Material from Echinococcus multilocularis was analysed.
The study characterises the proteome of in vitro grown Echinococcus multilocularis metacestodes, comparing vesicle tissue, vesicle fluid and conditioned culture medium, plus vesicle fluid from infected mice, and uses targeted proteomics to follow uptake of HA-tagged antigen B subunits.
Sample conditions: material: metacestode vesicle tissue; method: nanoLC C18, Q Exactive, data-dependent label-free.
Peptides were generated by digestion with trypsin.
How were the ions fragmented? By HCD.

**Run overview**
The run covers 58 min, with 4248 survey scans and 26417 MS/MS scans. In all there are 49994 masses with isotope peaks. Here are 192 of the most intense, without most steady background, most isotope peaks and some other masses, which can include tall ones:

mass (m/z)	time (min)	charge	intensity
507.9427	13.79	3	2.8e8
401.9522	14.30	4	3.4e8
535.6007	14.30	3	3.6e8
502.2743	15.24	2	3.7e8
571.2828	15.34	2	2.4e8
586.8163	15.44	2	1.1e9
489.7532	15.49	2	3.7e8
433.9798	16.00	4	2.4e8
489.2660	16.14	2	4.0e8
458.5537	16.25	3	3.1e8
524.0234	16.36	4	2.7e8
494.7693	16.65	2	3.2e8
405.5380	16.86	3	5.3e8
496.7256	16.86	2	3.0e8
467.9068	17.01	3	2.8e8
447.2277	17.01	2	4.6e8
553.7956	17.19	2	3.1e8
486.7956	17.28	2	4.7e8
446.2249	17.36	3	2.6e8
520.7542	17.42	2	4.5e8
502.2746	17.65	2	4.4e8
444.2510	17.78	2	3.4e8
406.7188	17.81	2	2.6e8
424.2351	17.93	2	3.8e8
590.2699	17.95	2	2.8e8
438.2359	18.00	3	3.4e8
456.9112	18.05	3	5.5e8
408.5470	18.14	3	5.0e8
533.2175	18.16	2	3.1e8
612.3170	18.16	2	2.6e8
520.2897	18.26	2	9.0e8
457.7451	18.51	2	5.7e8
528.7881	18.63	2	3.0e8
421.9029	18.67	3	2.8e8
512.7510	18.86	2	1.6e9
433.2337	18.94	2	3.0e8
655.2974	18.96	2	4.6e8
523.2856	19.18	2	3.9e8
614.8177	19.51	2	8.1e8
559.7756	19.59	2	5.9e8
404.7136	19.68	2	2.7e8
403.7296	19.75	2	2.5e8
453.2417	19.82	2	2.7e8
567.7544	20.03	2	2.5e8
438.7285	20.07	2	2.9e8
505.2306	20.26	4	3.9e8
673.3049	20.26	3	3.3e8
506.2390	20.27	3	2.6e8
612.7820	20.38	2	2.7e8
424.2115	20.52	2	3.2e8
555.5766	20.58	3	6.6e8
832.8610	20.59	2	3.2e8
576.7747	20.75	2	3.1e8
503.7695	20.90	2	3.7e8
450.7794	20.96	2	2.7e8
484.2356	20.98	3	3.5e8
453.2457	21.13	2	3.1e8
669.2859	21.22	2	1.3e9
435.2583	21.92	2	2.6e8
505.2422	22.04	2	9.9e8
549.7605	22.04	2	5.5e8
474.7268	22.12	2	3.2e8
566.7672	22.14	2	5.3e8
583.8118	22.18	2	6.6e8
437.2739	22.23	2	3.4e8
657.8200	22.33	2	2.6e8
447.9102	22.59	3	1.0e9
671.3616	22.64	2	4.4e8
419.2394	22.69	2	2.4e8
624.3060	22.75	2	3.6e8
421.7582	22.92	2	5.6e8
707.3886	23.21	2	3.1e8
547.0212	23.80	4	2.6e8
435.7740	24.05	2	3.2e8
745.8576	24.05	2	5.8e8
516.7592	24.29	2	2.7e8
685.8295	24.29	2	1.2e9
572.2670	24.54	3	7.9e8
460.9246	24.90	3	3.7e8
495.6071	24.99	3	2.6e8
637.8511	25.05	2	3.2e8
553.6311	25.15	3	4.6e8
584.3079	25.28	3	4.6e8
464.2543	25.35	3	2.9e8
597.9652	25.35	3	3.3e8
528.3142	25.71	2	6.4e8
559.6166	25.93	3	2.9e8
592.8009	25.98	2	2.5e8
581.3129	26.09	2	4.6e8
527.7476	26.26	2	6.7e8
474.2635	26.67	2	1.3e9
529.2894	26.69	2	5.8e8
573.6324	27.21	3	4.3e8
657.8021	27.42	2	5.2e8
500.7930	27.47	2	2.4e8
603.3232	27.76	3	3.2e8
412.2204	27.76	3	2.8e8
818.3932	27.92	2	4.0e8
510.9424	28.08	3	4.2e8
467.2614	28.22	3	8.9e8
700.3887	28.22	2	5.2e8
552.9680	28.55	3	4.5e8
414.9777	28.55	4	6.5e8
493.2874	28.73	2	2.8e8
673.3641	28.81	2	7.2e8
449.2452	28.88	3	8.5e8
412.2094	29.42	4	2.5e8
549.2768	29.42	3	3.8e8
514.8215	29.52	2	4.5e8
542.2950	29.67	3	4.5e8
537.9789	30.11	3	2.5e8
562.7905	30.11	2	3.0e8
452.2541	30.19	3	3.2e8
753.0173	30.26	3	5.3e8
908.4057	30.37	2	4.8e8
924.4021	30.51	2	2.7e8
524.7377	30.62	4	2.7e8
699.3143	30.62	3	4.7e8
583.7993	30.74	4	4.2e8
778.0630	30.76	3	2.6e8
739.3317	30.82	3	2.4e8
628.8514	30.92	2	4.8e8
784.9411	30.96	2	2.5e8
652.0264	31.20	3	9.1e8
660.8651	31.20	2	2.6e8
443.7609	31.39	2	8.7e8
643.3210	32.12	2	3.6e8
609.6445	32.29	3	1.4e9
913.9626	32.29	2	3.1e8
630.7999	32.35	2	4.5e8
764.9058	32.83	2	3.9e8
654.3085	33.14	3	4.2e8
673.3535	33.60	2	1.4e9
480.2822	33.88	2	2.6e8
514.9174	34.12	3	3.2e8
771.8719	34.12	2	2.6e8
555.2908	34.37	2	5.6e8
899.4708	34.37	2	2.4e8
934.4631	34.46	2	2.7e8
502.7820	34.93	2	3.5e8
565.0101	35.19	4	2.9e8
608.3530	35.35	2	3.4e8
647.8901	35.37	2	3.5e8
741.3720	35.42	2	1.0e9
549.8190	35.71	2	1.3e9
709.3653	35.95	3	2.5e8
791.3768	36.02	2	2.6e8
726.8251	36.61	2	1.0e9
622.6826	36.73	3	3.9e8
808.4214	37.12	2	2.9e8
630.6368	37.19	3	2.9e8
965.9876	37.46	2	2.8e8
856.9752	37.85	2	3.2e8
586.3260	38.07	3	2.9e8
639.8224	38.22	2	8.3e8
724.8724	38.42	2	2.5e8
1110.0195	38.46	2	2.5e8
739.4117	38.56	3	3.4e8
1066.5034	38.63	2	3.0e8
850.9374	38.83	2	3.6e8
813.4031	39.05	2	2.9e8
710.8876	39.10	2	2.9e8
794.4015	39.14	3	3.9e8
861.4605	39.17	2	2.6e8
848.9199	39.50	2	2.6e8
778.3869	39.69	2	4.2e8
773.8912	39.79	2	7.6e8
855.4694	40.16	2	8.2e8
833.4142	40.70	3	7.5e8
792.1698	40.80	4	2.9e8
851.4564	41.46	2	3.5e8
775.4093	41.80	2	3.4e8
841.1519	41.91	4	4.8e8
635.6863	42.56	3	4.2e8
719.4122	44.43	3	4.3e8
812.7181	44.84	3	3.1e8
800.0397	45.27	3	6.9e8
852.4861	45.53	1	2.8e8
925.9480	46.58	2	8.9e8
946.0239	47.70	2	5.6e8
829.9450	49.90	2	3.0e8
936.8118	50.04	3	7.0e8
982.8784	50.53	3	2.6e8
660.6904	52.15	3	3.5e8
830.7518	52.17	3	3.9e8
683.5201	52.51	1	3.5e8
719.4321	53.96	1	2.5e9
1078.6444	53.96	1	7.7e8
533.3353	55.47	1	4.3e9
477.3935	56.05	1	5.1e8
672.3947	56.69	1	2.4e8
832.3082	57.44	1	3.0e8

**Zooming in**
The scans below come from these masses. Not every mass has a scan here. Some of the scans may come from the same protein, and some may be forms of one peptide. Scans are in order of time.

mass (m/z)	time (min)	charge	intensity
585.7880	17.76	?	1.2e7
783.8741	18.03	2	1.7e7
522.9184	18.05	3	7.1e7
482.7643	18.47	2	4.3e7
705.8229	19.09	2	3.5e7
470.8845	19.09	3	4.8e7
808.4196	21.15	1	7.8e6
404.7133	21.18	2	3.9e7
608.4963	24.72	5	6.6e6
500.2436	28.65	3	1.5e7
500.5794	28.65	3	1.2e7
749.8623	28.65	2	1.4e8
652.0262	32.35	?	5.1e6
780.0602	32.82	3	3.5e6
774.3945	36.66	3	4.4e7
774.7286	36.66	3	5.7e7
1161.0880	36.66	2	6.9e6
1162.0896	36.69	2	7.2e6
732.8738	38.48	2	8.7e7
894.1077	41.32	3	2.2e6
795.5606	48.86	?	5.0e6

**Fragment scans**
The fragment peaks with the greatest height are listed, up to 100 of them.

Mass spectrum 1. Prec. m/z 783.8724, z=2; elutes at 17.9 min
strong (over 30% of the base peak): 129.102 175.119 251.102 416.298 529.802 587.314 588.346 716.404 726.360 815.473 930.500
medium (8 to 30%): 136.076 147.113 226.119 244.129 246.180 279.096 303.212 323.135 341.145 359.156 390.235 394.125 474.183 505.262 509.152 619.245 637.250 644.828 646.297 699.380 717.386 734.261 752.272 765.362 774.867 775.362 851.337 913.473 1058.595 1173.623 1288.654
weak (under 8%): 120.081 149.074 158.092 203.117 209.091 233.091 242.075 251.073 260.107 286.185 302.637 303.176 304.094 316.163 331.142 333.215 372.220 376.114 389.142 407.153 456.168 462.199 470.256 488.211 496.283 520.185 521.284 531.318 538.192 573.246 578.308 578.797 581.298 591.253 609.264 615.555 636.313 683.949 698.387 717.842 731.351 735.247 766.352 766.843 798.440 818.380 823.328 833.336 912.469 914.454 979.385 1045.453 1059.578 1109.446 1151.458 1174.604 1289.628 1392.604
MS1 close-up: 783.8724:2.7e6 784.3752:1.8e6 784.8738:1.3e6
Potential peptides:
1. DYDDKDVQGDIKR (99%)
From: Endoplasmic reticulum chaperone BiP (GRP78, Q24895)
Fragment ions: 136.076 immonium Y, 158.092 y1-NH3, 175.119 y1, 244.129 internal DK, 251.102 a2, 279.096 b2, 286.185 y2-NH3, 303.212 y2, 359.156 internal DDK, 376.114 b3-H2O, 394.125 b3, 416.298 y3, 474.183 internal DDKD, 509.152 b4, 521.284 y9-NH3++, 529.802 y9++, 578.308 y10-H2O++, 578.797 y10-NH3++, 587.314 y10++, 588.346 y5, 636.313 y11-NH3++, 637.250 b5, 644.828 y11++, 699.380 y6-NH3, 716.404 y6, 717.842 y12-NH3++, 726.360 y12++, 734.261 b6-H2O, 735.247 b6-NH3, 752.272 b6, 774.867 precursor-H2O++, 775.362 precursor-NH3++, 798.440 y7-NH3, 815.473 y7, 833.336 b7-H2O, 851.337 b7, 913.473 y8-NH3, 930.500 y8, 1058.595 y9, 1151.458 b10, 1173.623 y10, 1288.654 y11

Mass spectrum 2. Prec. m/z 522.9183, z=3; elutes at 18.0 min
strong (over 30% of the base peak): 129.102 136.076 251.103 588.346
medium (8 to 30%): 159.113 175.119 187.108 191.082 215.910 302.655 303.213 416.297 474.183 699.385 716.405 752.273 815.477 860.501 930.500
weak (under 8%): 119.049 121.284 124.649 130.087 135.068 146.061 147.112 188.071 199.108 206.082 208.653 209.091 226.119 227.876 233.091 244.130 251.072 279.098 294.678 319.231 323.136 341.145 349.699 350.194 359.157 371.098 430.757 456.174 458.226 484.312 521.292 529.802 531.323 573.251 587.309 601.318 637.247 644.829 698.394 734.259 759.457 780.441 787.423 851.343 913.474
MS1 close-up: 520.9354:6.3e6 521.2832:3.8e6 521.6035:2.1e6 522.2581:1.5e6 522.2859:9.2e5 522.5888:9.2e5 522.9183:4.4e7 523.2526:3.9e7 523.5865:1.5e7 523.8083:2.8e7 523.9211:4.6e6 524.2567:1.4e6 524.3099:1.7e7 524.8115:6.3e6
The same neutral mass as scan 1, in a different charge state and at about the same time. The peaks in common include scan 1's y3, y5, y6, y7, y8, y9++, y10++ and y11++.
Potential peptides:
1. DYDDKDVQGDIKR (99%)
From: Endoplasmic reticulum chaperone BiP (GRP78, Q24895)
Fragment ions: 136.076 immonium Y, 175.119 y1, 208.653 y3++, 244.130 internal DK, 251.103 a2, 279.098 b2, 294.678 y5++, 303.213 y2, 349.699 y6-H2O++, 350.194 y6-NH3++, 359.157 internal DDK, 416.297 y3, 458.226 internal DKDV, 474.183 internal DDKD, 521.292 y9-NH3++, 529.802 y9++, 531.323 y4, 587.309 y10++, 588.346 y5, 637.247 b5, 644.829 y11++, 698.394 y6-H2O, 699.385 y6-NH3, 716.405 y6, 734.259 b6-H2O, 752.273 b6, 815.477 y7, 851.343 b7, 913.474 y8-NH3, 930.500 y8

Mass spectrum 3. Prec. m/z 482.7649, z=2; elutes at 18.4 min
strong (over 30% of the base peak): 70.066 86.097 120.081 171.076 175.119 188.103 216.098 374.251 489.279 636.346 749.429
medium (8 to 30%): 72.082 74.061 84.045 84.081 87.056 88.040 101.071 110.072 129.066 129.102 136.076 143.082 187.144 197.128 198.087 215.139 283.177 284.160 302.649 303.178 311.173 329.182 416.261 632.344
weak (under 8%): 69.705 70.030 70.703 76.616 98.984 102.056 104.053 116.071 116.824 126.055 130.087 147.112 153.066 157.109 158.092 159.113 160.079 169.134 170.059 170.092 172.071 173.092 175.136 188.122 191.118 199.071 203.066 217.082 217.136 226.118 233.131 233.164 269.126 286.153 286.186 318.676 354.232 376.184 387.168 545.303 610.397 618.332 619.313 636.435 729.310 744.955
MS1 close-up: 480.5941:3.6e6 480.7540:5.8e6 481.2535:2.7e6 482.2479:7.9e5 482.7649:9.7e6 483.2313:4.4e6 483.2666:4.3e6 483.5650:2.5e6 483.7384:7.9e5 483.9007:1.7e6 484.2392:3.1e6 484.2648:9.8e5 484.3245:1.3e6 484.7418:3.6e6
Potential peptides:
1. NTLFDAKR (99%)
From: Endoplasmic reticulum chaperone BiP (GRP78, Q24895)
Fragment ions: 74.061 immonium T, 84.081 immonium K-NH3, 86.097 immonium L/I, 87.056 a1, 88.040 immonium D, 120.081 immonium F, 157.109 y1-H2O, 158.092 y1-NH3, 175.119 y1, 187.144 internal TL-CO, 188.103 a2, 197.128 internal TL-H2O, 198.087 b2-H2O, 199.071 b2-NH3, 215.139 internal TL, 216.098 b2, 286.186 y2-NH3, 311.173 b3-H2O, 318.676 y5++, 329.182 b3, 374.251 y3, 376.184 internal LFD, 489.279 y4, 618.332 y5-H2O, 636.346 y5, 749.429 y6

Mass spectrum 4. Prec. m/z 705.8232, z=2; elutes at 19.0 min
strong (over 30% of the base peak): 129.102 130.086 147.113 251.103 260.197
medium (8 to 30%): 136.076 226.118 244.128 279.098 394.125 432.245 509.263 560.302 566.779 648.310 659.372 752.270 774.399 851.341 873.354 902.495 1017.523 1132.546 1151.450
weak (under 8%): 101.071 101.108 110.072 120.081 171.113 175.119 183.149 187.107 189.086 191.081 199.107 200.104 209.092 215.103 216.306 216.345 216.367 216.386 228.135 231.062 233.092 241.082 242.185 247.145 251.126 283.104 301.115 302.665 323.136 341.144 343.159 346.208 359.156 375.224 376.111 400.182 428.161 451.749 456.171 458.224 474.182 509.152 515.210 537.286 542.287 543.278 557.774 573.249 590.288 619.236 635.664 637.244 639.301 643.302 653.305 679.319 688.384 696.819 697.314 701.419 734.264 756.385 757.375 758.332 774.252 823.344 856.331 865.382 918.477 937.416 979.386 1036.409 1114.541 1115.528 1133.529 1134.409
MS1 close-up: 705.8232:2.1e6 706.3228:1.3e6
Relative to scan 1, this peptide measures about 156.10 Da lighter. Shared peaks include that scan's b2, b3, b4, b5, b6, b7 and b10. Moved by the same mass: that scan's y2 to 147.113 (y1 here), y3 to 260.197 (y2 here), y5 to 432.245 (y4 here), y6 to 560.302 (y5 here), y7 to 659.372 (y6 here).
Potential peptides:
1. DYDDKDVQGDIK (99%)
From: Endoplasmic reticulum chaperone BiP (GRP78, Q24895)
Fragment ions: 101.071 immonium Q, 101.108 immonium K, 129.102 y1-H2O, 130.086 y1-NH3, 136.076 immonium Y, 147.113 y1, 187.107 internal DV-CO, 215.103 internal DV, 228.135 internal VQ, 231.062 internal DD, 242.185 y2-H2O, 244.128 internal DK, 251.103 a2, 260.197 y2, 279.098 b2, 301.115 internal QGD, 343.159 internal DVQ, 359.156 internal DDK, 375.224 y3, 376.111 b3-H2O, 394.125 b3, 400.182 internal DVQG, 432.245 y4, 451.749 y8++, 458.224 internal DKDV, 474.182 internal DDKD, 509.152 b4, 509.263 y9++, 542.287 y5-H2O, 543.278 y5-NH3, 557.774 y10-H2O++, 560.302 y5, 566.779 y10++, 619.236 b5-H2O, 637.244 b5, 639.301 y11-H2O++, 648.310 y11++, 659.372 y6, 696.819 precursor-H2O++, 697.314 precursor-NH3++, 734.264 b6-H2O, 752.270 b6, 756.385 y7-H2O, 757.375 y7-NH3, 774.399 y7, 823.344 a7, 851.341 b7, 902.495 y8, 1017.523 y9, 1036.409 b9, 1114.541 y10-H2O, 1115.528 y10-NH3, 1132.546 y10, 1134.409 b10-NH3, 1151.450 b10

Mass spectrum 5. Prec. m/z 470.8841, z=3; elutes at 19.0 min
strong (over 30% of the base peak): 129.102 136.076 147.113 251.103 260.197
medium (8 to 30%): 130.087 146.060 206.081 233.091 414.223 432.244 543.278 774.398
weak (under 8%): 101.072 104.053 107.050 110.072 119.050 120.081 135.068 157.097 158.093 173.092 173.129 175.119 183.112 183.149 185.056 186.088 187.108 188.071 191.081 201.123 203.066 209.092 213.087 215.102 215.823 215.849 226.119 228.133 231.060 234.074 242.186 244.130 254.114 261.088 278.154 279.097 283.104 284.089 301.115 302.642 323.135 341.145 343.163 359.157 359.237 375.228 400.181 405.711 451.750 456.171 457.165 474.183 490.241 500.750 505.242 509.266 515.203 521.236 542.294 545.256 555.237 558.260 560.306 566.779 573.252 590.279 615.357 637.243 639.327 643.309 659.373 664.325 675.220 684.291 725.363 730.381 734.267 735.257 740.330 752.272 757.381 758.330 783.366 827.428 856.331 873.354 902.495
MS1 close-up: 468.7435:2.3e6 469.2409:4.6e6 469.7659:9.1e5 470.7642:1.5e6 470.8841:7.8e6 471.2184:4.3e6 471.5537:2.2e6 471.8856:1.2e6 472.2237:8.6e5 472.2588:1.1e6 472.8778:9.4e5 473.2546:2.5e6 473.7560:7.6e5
Same neutral mass as scan 4, in a different charge state and at about the same time. The peaks in common include scan 4's y4, y5, y6, y7, y8, y8++, y9++ and y10++.
Potential peptides:
1. DYDDKDVQGDIK (99%)
From: Endoplasmic reticulum chaperone BiP (GRP78, Q24895)
Fragment ions: 101.072 immonium Q, 129.102 y1-H2O, 130.087 y1-NH3, 136.076 immonium Y, 147.113 y1, 158.093 internal QG-CO, 186.088 internal QG, 187.108 internal DV-CO, 203.066 internal DD-CO, 215.102 internal DV, 228.133 internal VQ, 231.060 internal DD, 242.186 y2-H2O, 244.130 internal DK, 251.103 a2, 260.197 y2, 261.088 b2-H2O, 279.097 b2, 301.115 internal QGD, 343.163 internal DVQ, 359.157 internal DDK, 375.228 y3, 400.181 internal DVQG, 432.244 y4, 451.750 y8++, 474.183 internal DDKD, 500.750 y9-NH3++, 509.266 y9++, 542.294 y5-H2O, 543.278 y5-NH3, 558.260 y10-NH3++, 560.306 y5, 566.779 y10++, 637.243 b5, 659.373 y6, 734.267 b6-H2O, 735.257 b6-NH3, 752.272 b6, 757.381 y7-NH3, 774.398 y7, 902.495 y8

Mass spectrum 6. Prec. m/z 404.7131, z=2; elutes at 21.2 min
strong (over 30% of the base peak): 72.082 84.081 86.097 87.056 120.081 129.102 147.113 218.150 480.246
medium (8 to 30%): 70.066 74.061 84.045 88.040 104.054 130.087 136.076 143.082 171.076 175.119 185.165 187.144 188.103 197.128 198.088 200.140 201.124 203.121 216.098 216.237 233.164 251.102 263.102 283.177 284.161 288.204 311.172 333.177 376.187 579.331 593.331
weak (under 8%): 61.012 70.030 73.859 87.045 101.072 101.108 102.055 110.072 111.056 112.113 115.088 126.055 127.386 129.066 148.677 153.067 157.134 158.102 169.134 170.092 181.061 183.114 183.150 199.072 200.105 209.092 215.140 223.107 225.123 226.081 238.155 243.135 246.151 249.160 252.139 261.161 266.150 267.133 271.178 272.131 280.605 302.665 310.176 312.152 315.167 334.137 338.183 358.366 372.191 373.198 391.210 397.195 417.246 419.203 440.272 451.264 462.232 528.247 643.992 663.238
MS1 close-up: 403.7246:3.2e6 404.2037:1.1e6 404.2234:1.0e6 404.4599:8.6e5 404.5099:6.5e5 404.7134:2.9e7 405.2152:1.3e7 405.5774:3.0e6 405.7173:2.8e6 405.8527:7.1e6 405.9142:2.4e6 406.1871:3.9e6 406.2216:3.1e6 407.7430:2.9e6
Compared with scan 3, this peptide measures about 156.10 Da lighter. Recurring here: scan 3's b2. Moved by the same mass: scan 3's y3 to 218.150 (y2 here), y4 to 333.177 (y3 here), y5 to 480.246 (y4 here), y6 to 593.331 (y5 here).
Potential peptides:
1. NTLFDAK (99%)
From: Endoplasmic reticulum chaperone BiP (GRP78, Q24895)
Fragment ions: 74.061 immonium T, 84.081 immonium K-NH3, 86.097 immonium L/I, 87.056 a1, 88.040 immonium D, 101.108 immonium K, 120.081 immonium F, 129.102 y1-H2O, 130.087 y1-NH3, 147.113 y1, 187.144 internal TL-CO, 188.103 a2, 197.128 internal TL-H2O, 198.088 b2-H2O, 199.072 b2-NH3, 200.140 y2-H2O, 201.124 y2-NH3, 215.140 internal TL, 216.098 b2, 218.150 y2, 233.164 internal LF-CO, 261.161 internal LF, 263.102 internal FD, 311.172 b3-H2O, 312.152 b3-NH3, 315.167 y3-H2O, 333.177 y3, 334.137 internal FDA, 376.187 internal LFD, 462.232 y4-H2O, 480.246 y4, 593.331 y5

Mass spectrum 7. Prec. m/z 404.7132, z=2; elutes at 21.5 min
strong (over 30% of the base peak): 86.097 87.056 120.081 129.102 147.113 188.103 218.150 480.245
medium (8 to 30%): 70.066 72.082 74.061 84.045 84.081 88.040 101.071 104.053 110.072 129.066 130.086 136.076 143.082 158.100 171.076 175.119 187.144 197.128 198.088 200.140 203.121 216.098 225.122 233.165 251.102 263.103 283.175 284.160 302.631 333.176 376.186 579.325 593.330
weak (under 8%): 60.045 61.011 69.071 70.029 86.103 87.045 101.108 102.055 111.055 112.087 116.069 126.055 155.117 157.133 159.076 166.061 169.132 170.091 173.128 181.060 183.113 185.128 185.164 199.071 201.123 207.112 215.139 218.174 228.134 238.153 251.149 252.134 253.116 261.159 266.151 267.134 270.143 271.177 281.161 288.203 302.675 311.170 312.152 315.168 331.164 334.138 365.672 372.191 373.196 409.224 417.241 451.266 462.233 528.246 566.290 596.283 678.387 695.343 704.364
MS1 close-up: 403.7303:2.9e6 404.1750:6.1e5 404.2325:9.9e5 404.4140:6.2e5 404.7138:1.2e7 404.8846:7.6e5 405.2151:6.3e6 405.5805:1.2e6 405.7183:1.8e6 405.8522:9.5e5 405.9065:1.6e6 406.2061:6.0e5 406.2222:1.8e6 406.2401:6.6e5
Same precursor as scan 6 and at about the same time. Shared peaks include that scan's b2, y1, y2, y3, y4 and y5.
Potential peptides:
1. NTLFDAK (99%)
From: Endoplasmic reticulum chaperone BiP (GRP78, Q24895)
Fragment ions: 74.061 immonium T, 84.081 immonium K-NH3, 86.097 immonium L/I, 87.056 a1, 88.040 immonium D, 101.108 immonium K, 120.081 immonium F, 129.102 y1-H2O, 130.086 y1-NH3, 147.113 y1, 187.144 internal TL-CO, 188.103 a2, 197.128 internal TL-H2O, 198.088 b2-H2O, 199.071 b2-NH3, 200.140 y2-H2O, 201.123 y2-NH3, 215.139 internal TL, 216.098 b2, 218.150 y2, 233.165 internal LF-CO, 261.159 internal LF, 263.103 internal FD, 311.170 b3-H2O, 312.152 b3-NH3, 315.168 y3-H2O, 333.176 y3, 334.138 internal FDA, 376.186 internal LFD, 462.233 y4-H2O, 480.245 y4, 593.330 y5

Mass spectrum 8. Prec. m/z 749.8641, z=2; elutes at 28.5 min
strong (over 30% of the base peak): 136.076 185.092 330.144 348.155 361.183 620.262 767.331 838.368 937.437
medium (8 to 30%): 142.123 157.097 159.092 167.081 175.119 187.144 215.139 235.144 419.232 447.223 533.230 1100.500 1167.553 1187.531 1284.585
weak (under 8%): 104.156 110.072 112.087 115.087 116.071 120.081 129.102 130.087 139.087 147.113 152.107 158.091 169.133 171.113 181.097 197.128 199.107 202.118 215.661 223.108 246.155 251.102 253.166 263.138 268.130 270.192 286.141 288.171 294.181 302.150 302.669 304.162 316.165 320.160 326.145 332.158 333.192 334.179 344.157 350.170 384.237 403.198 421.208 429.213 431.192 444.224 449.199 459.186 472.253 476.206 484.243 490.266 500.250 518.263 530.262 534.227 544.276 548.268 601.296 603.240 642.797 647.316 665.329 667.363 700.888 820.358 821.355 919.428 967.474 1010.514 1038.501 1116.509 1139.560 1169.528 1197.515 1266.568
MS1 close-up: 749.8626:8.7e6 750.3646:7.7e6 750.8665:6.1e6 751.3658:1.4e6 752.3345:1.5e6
Potential peptides:
1. ITPSYVAFSGDGER (99%)
From: Endoplasmic reticulum chaperone BiP (GRP78, Q24895)
Fragment ions: 112.087 immonium R-NH3, 120.081 immonium F, 136.076 immonium Y, 157.097 internal PS-CO, 158.091 y1-NH3, 167.081 internal PS-H2O, 171.113 internal VA, 175.119 y1, 181.097 internal TP-H2O, 185.092 internal PS, 187.144 a2, 197.128 b2-H2O, 199.107 internal TP, 215.139 b2, 223.108 internal SY-CO, 235.144 internal YV-CO, 251.102 internal SY, 263.138 internal YV, 268.130 internal TPS-H2O, 286.141 internal TPS, 294.181 b3-H2O, 304.162 y2, 330.144 internal PSY-H2O, 332.158 internal SYV-H2O, 344.157 y3-NH3, 348.155 internal PSY, 350.170 internal SYV, 361.183 y3, 421.208 internal SYVA, 447.223 internal PSYV, 449.199 internal TPSY, 459.186 y4-NH3, 476.206 y4, 518.263 internal PSYVA, 533.230 y5, 544.276 b5-H2O, 603.240 y6-NH3, 620.262 y6, 642.797 y12++, 665.329 internal PSYVAF, 767.331 y7, 820.358 y8-H2O, 821.355 y8-H2O M+1, 838.368 y8, 919.428 y9-H2O, 937.437 y9, 1100.500 y10, 1169.528 y11-H2O, 1187.531 y11, 1266.568 y12-H2O, 1284.585 y12
Looks chimeric with: IRNPWGNEAEWK (2+), giving 147.113 y1, 270.192 b2, 333.192 y2, 384.237 b3, 667.363 b5, 967.474 b8, 1116.509 y9, 1167.553 b10

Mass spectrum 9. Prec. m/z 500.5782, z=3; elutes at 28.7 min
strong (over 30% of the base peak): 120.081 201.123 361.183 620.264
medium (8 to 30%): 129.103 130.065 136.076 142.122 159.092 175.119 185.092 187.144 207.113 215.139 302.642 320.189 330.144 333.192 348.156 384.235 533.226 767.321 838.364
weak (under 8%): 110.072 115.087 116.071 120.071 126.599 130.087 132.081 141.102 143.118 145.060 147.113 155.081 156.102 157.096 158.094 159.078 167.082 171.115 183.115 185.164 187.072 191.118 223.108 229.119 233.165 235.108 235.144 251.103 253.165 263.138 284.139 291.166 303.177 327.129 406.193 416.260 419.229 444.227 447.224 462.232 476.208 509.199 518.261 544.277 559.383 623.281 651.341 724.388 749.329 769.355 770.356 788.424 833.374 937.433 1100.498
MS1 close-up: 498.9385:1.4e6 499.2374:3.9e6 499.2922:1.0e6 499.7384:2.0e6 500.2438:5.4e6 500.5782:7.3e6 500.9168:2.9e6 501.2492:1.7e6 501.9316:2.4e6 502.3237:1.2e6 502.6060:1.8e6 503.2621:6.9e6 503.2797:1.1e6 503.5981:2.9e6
Potential peptides:
1. ITPSYVAFSGDGER as its M+1 isotope (99%)
From: Endoplasmic reticulum chaperone BiP (GRP78, Q24895)
Fragment ions: 120.081 immonium F, 136.076 immonium Y, 145.060 internal SG, 157.096 internal PS-CO, 158.094 y1-NH3, 159.078 internal GE-CO, 167.082 internal PS-H2O, 175.119 y1, 185.092 internal PS, 187.072 internal GE, 187.144 a2, 207.113 internal FS-CO, 215.139 b2, 223.108 internal SY-CO, 235.108 internal FS, 235.144 internal YV-CO, 251.103 internal SY, 263.138 internal YV, 330.144 internal PSY-H2O, 348.156 internal PSY, 361.183 y3, 447.224 internal PSYV, 476.208 y4, 518.261 internal PSYVA, 533.226 y5, 544.277 b5-H2O, 620.264 y6, 749.329 y7-H2O, 767.321 y7, 838.364 y8, 937.433 y9, 1100.498 y10

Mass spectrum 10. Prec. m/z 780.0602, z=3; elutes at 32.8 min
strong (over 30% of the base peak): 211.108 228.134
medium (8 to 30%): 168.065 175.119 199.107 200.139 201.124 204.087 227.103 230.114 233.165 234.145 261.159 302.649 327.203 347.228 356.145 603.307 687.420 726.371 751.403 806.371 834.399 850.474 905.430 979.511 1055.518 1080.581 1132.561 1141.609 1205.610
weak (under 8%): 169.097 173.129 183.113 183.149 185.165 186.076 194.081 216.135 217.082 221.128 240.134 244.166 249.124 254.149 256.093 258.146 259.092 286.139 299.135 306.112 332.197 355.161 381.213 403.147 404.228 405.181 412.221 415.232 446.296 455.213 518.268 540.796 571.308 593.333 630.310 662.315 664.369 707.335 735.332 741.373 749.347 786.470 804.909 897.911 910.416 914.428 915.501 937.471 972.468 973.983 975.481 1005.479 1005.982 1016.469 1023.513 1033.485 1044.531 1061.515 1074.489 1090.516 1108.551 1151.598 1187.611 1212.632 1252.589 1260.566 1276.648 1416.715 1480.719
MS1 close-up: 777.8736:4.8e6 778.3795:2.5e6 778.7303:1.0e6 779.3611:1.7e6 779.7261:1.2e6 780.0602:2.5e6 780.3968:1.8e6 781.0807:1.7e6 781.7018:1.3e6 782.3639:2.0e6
Potential peptides:
1. VQVGSEEKGFAPEEVSAM(ox)VLSK as its M+1 isotope (99%)
From: Endoplasmic reticulum chaperone BiP (GRP78, Q24895)
Fragment ions: 200.139 a2, 211.108 b2-NH3, 216.135 y2-H2O, 228.134 b2, 234.145 y2, 240.134 internal VSA-H2O, 258.146 internal VSA, 306.112 internal SAM(ox), 327.203 b3, 347.228 y3, 356.145 internal PEE, 403.147 internal GSEE, 404.228 internal KGFA, 405.181 internal VSAM(ox), 446.296 y4, 455.213 internal PEEV, 571.308 y11-CH4SO++, 593.333 y5, 603.307 y11++, 630.310 y12-NH3++, 664.369 y6, 751.403 y7, 786.470 y8-CH4SO, 804.909 y15++, 850.474 y8, 973.983 y19-CH4SO++, 979.511 y9, 1005.982 y19++, 1055.518 y20++, 1061.515 b10, 1108.551 y10, 1132.561 b11, 1141.609 y11-CH4SO, 1187.611 y11-H2O, 1205.610 y11, 1276.648 y12, 1480.719 y14

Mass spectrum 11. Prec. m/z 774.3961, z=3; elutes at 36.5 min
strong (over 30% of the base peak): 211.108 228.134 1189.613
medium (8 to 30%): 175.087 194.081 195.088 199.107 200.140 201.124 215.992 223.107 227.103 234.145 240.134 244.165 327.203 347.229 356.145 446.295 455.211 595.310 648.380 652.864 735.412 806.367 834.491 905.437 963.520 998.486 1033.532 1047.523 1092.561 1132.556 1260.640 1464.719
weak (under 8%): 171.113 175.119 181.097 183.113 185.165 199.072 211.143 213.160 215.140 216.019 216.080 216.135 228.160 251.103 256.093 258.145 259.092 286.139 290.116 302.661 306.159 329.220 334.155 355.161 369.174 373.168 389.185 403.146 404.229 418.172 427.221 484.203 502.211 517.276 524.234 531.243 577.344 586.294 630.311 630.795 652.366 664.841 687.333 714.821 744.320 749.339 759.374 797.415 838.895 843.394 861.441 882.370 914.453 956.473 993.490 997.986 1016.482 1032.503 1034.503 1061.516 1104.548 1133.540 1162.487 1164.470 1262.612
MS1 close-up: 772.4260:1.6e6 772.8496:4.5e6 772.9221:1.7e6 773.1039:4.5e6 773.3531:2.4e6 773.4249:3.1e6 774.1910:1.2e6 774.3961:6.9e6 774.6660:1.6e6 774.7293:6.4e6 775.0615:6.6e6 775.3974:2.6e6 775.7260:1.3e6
Potential peptides:
1. VQVGSEEKGFAPEEVSAMVLSK (99%)
From: Endoplasmic reticulum chaperone BiP (GRP78, Q24895)
Fragment ions: 183.113 internal LS-H2O, 185.165 internal VL-CO, 199.107 internal PE-CO, 200.140 a2, 201.124 internal LS, 211.108 b2-NH3, 213.160 internal VL, 215.140 y4-NH3++, 216.135 y2-H2O, 227.103 internal PE, 228.134 b2, 234.145 y2, 240.134 internal EK-H2O, 258.145 internal EK, 259.092 internal EE, 290.116 internal SAM, 327.203 b3, 329.220 y3-H2O, 347.229 y3, 356.145 internal PEE, 389.185 internal VSAM, 403.146 internal GSEE, 404.229 internal KGFA, 446.295 y4, 455.211 internal PEEV, 577.344 y5, 586.294 y11-H2O++, 595.310 y11++, 648.380 y6, 735.412 y7, 834.491 y8, 861.441 y16++, 914.453 b9, 963.520 y9, 997.986 y19++, 998.486 y19++ M+1, 1033.532 a10, 1047.523 y20++, 1061.516 b10, 1092.561 y10, 1132.556 b11, 1189.613 y11, 1260.640 y12, 1464.719 y14

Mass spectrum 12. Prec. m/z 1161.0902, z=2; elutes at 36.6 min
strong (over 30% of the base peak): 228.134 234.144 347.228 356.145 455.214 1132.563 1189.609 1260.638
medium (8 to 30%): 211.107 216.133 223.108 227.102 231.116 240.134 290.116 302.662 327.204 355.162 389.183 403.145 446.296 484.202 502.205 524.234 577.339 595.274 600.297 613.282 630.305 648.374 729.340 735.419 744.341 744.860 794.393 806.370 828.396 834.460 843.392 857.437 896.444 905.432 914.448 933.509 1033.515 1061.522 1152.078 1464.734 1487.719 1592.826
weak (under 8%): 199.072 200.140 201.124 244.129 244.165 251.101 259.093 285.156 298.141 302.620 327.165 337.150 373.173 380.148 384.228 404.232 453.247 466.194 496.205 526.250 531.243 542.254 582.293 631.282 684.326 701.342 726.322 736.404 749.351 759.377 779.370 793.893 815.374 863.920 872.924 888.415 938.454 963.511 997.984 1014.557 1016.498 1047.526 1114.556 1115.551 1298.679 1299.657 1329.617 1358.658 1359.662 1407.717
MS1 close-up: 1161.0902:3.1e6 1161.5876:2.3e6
The same neutral mass as scan 11, in a different charge state and at about the same time. Recurring here: that scan's y6, y7, y9, y11, y12, y14, y19++ and y20++.
Potential peptides:
1. VQVGSEEKGFAPEEVSAMVLSK (99%)
From: Endoplasmic reticulum chaperone BiP (GRP78, Q24895)
Fragment ions: 200.140 a2, 201.124 internal LS, 211.107 b2-NH3, 216.133 y2-H2O, 227.102 internal PE, 228.134 b2, 231.116 internal MV, 234.144 y2, 244.129 internal VGS, 259.093 internal EE, 285.156 internal QVG, 290.116 internal SAM, 298.141 internal APE, 327.204 b3, 347.228 y3, 356.145 internal PEE, 373.173 internal VGSE, 384.228 b4, 389.183 internal VSAM, 403.145 internal GSEE, 404.232 internal KGFA, 446.296 y4, 453.247 b5-H2O, 455.214 internal PEEV, 577.339 y5, 582.293 b6-H2O, 600.297 b6, 613.282 internal PEEVSA, 648.374 y6, 701.342 a7, 729.340 b7, 735.419 y7, 744.341 b14++, 793.893 b15++, 794.393 b15++ M+1, 828.396 b16-H2O++, 834.460 y8, 857.437 b8, 863.920 b17-H2O++, 872.924 b17++, 896.444 b9-H2O, 914.448 b9, 938.454 b18++, 963.511 y9, 997.984 y19++, 1047.526 y20++, 1061.522 b10, 1114.556 b11-H2O, 1115.551 b11-NH3, 1132.563 b11, 1152.078 precursor-H2O++, 1189.609 y11, 1260.638 y12, 1358.658 b13, 1359.662 b13 M+1, 1407.717 y13, 1464.734 y14, 1487.719 b14, 1592.826 y15

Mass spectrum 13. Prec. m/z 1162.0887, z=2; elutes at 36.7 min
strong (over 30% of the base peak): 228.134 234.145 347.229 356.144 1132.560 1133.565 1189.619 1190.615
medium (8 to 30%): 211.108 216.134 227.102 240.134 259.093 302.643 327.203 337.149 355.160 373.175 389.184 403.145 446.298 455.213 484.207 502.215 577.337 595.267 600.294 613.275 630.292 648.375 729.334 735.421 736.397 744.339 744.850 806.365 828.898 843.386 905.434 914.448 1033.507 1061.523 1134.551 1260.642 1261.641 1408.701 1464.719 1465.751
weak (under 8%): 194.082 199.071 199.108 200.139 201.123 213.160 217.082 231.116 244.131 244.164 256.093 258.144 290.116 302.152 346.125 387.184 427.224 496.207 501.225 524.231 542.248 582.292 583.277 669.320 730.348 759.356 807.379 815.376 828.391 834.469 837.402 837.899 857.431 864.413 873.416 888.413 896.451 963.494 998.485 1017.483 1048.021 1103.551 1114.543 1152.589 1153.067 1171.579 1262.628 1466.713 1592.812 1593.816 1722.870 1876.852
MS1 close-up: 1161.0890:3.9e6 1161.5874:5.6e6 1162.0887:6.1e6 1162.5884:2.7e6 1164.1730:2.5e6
Potential peptides:
1. VQVGSEEKGFAPEEVSAMVLSK as its M+2 isotope (99%)
From: Endoplasmic reticulum chaperone BiP (GRP78, Q24895)
Fragment ions: 199.071 internal SE-H2O, 199.108 internal PE-CO, 200.139 a2, 201.123 internal LS, 211.108 b2-NH3, 213.160 internal VL, 216.134 y2-H2O, 217.082 internal SE, 227.102 internal PE, 228.134 b2, 231.116 internal MV, 234.145 y2, 240.134 internal EK-H2O, 244.131 internal VGS, 258.144 internal EK, 259.093 internal EE, 290.116 internal SAM, 302.152 internal AMV, 327.203 b3, 346.125 internal SEE, 347.229 y3, 356.144 internal PEE, 387.184 internal EEK, 389.184 internal VSAM, 403.145 internal GSEE, 446.298 y4, 455.213 internal PEEV, 542.248 internal PEEVS, 577.337 y5, 582.292 b6-H2O, 583.277 b6-NH3, 600.294 b6, 648.375 y6, 729.334 b7, 735.421 y7, 828.391 b16-H2O++, 828.898 b16-NH3++, 834.469 y8, 837.402 b16++, 837.899 b16++ M+1, 857.431 b8, 864.413 b17-NH3++, 896.451 b9-H2O, 914.448 b9, 1061.523 b10, 1114.543 b11-H2O, 1132.560 b11, 1133.565 b11 M+1, 1152.589 precursor-NH3++, 1189.619 y11, 1190.615 y11 M+1, 1260.642 y12, 1261.641 y12 M+1, 1464.719 y14, 1592.812 y15, 1593.816 y15 M+1

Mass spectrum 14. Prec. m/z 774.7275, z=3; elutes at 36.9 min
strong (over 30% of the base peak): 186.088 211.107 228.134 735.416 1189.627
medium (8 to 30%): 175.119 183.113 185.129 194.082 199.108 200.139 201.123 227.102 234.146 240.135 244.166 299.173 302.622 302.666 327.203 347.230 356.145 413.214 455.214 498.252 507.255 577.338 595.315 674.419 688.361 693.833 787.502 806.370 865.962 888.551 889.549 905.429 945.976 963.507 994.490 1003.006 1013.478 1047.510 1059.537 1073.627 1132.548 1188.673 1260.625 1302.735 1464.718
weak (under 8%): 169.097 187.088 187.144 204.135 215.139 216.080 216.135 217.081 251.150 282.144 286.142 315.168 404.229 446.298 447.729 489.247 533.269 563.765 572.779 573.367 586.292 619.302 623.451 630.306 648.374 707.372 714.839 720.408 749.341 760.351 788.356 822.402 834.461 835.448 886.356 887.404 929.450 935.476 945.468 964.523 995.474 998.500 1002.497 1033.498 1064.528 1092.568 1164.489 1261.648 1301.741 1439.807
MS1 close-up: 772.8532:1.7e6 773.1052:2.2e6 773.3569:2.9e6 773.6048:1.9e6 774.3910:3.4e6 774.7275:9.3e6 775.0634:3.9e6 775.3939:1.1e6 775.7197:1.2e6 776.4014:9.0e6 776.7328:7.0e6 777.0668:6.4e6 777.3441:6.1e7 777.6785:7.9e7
Potential peptides:
1. VQVGSEEKGFAPEEVSAMVLSK as its M+1 isotope (99%)
From: Endoplasmic reticulum chaperone BiP (GRP78, Q24895)
Fragment ions: 200.139 a2, 211.107 b2-NH3, 215.139 y4-NH3++, 216.135 y2-H2O, 228.134 b2, 234.146 y2, 315.168 internal EKG, 327.203 b3, 347.230 y3, 356.145 internal PEE, 404.229 internal KGFA, 446.298 y4, 455.214 internal PEEV, 577.338 y5, 595.315 y11++, 648.374 y6, 735.416 y7, 834.461 y8, 929.450 b18-H2O++, 963.507 y9, 1047.510 y20++, 1092.568 y10, 1132.548 b11, 1189.627 y11, 1464.718 y14

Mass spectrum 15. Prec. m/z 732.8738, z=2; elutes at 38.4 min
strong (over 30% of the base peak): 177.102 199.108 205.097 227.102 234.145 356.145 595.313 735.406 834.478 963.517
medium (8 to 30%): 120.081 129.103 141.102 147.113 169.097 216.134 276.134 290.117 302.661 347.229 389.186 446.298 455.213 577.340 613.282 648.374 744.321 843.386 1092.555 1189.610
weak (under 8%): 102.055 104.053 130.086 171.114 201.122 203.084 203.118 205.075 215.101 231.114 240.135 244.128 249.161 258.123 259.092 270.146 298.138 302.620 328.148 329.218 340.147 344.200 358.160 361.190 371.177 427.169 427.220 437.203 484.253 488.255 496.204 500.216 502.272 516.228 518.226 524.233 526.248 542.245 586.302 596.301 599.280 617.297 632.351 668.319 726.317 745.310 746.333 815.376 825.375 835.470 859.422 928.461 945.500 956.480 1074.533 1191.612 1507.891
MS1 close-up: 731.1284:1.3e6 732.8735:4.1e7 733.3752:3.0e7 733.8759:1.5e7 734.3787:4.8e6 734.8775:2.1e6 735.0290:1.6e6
Compared with scan 12, this peptide measures about 856.43 Da lighter. Shared peaks include that scan's y3, y4, y5, y6, y7, y8, y9 and y11. Shifted by that mass: scan 12's b11 to 276.134 (b3 here).
Potential peptides:
1. GFAPEEVSAMVLSK (99%)
From: Endoplasmic reticulum chaperone BiP (GRP78, Q24895)
Fragment ions: 102.055 immonium E, 104.053 immonium M, 120.081 immonium F, 129.103 y1-H2O, 130.086 y1-NH3, 141.102 internal AP-CO, 147.113 y1, 169.097 internal AP, 177.102 a2, 199.108 internal PE-CO, 201.122 internal LS, 203.084 internal AM, 205.097 b2, 216.134 y2-H2O, 227.102 internal PE, 234.145 y2, 258.123 b3-H2O, 259.092 internal EE, 276.134 b3, 290.117 internal SAM, 298.138 internal APE, 329.218 y3-H2O, 340.147 internal EEV-H2O, 344.200 internal MVL, 347.229 y3, 356.145 internal PEE, 358.160 internal EEV, 389.186 internal VSAM, 446.298 y4, 455.213 internal PEEV, 542.245 internal PEEVS, 577.340 y5, 586.302 y11-H2O++, 595.313 y11++, 613.282 internal PEEVSA, 648.374 y6, 735.406 y7, 834.478 y8, 945.500 y9-H2O, 963.517 y9, 1092.555 y10, 1189.610 y11

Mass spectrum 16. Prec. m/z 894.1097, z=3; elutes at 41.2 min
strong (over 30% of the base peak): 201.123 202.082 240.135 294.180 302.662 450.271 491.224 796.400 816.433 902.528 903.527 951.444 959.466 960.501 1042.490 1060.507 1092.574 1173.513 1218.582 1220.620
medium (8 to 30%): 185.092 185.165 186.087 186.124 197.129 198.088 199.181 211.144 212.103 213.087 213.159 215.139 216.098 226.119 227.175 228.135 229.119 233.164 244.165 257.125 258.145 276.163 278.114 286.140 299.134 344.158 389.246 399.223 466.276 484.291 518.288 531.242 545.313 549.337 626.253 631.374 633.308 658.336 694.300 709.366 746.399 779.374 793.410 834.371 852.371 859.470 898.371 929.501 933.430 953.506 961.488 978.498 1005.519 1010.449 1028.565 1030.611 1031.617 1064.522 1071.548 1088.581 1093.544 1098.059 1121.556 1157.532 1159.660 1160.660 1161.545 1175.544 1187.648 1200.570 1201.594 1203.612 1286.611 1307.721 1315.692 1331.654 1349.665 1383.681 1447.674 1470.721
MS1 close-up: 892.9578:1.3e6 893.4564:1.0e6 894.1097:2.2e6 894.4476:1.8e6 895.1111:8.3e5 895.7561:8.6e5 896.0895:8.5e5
Potential peptides:
1. SGKEEYGTVIGIDLGTTYSC(cam)VGVFK (99%)
From: Endoplasmic reticulum chaperone BiP (GRP78, Q24895)
Fragment ions: 197.129 y3++, 240.135 internal GTV-H2O, 258.145 internal GTV, 286.140 internal GID, 294.180 y2, 399.223 internal IGID, 450.271 y4, 531.242 b5, 549.337 y5, 694.300 b6, 709.366 y6, 779.374 y7-NH3, 796.400 y7, 834.371 b8-H2O, 852.371 b8, 933.430 b9-H2O, 951.444 b9, 959.466 y8, 1042.490 y9-H2O, 1060.507 y9, 1064.522 b10, 1093.544 a11, 1121.556 b11, 1161.545 y10, 1200.570 y11-H2O, 1218.582 y11, 1331.654 y12, 1349.665 b13

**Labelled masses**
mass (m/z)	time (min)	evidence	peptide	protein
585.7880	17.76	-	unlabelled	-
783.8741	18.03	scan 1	DYDDKDVQGDIKR	GRP78
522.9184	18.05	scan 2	DYDDKDVQGDIKR	GRP78
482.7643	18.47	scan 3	NTLFDAKR	GRP78
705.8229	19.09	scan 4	DYDDKDVQGDIK	GRP78
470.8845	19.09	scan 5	DYDDKDVQGDIK	GRP78
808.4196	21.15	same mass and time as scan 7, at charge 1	NTLFDAK	GRP78
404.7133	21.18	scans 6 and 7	NTLFDAK	GRP78
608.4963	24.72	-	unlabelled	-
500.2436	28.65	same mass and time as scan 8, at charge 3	ITPSYVAFSGDGER	GRP78
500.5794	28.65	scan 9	ITPSYVAFSGDGER as its M+1 isotope	GRP78
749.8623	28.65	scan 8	ITPSYVAFSGDGER	GRP78
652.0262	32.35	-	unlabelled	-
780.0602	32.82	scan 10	VQVGSEEKGFAPEEVSAM(ox)VLSK as its M+1 isotope	GRP78
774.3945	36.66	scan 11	VQVGSEEKGFAPEEVSAMVLSK	GRP78
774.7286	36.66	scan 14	VQVGSEEKGFAPEEVSAMVLSK as its M+1 isotope	GRP78
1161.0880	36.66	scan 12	VQVGSEEKGFAPEEVSAMVLSK	GRP78
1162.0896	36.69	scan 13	VQVGSEEKGFAPEEVSAMVLSK as its M+2 isotope	GRP78
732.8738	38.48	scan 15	GFAPEEVSAMVLSK	GRP78
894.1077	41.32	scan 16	SGKEEYGTVIGIDLGTTYSC(cam)VGVFK	GRP78
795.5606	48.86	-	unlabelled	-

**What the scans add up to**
- Scans 1, 2, 3, 4, 5, 6, 7, 8, 9, 10, 11, 12, 13, 14, 15 and 16: 8 peptides of Endoplasmic reticulum chaperone BiP (GRP78, Q24895). These scans cover residues 22-46, 61-74, 90-97, 102-114 and 130-151 of its 649 residues.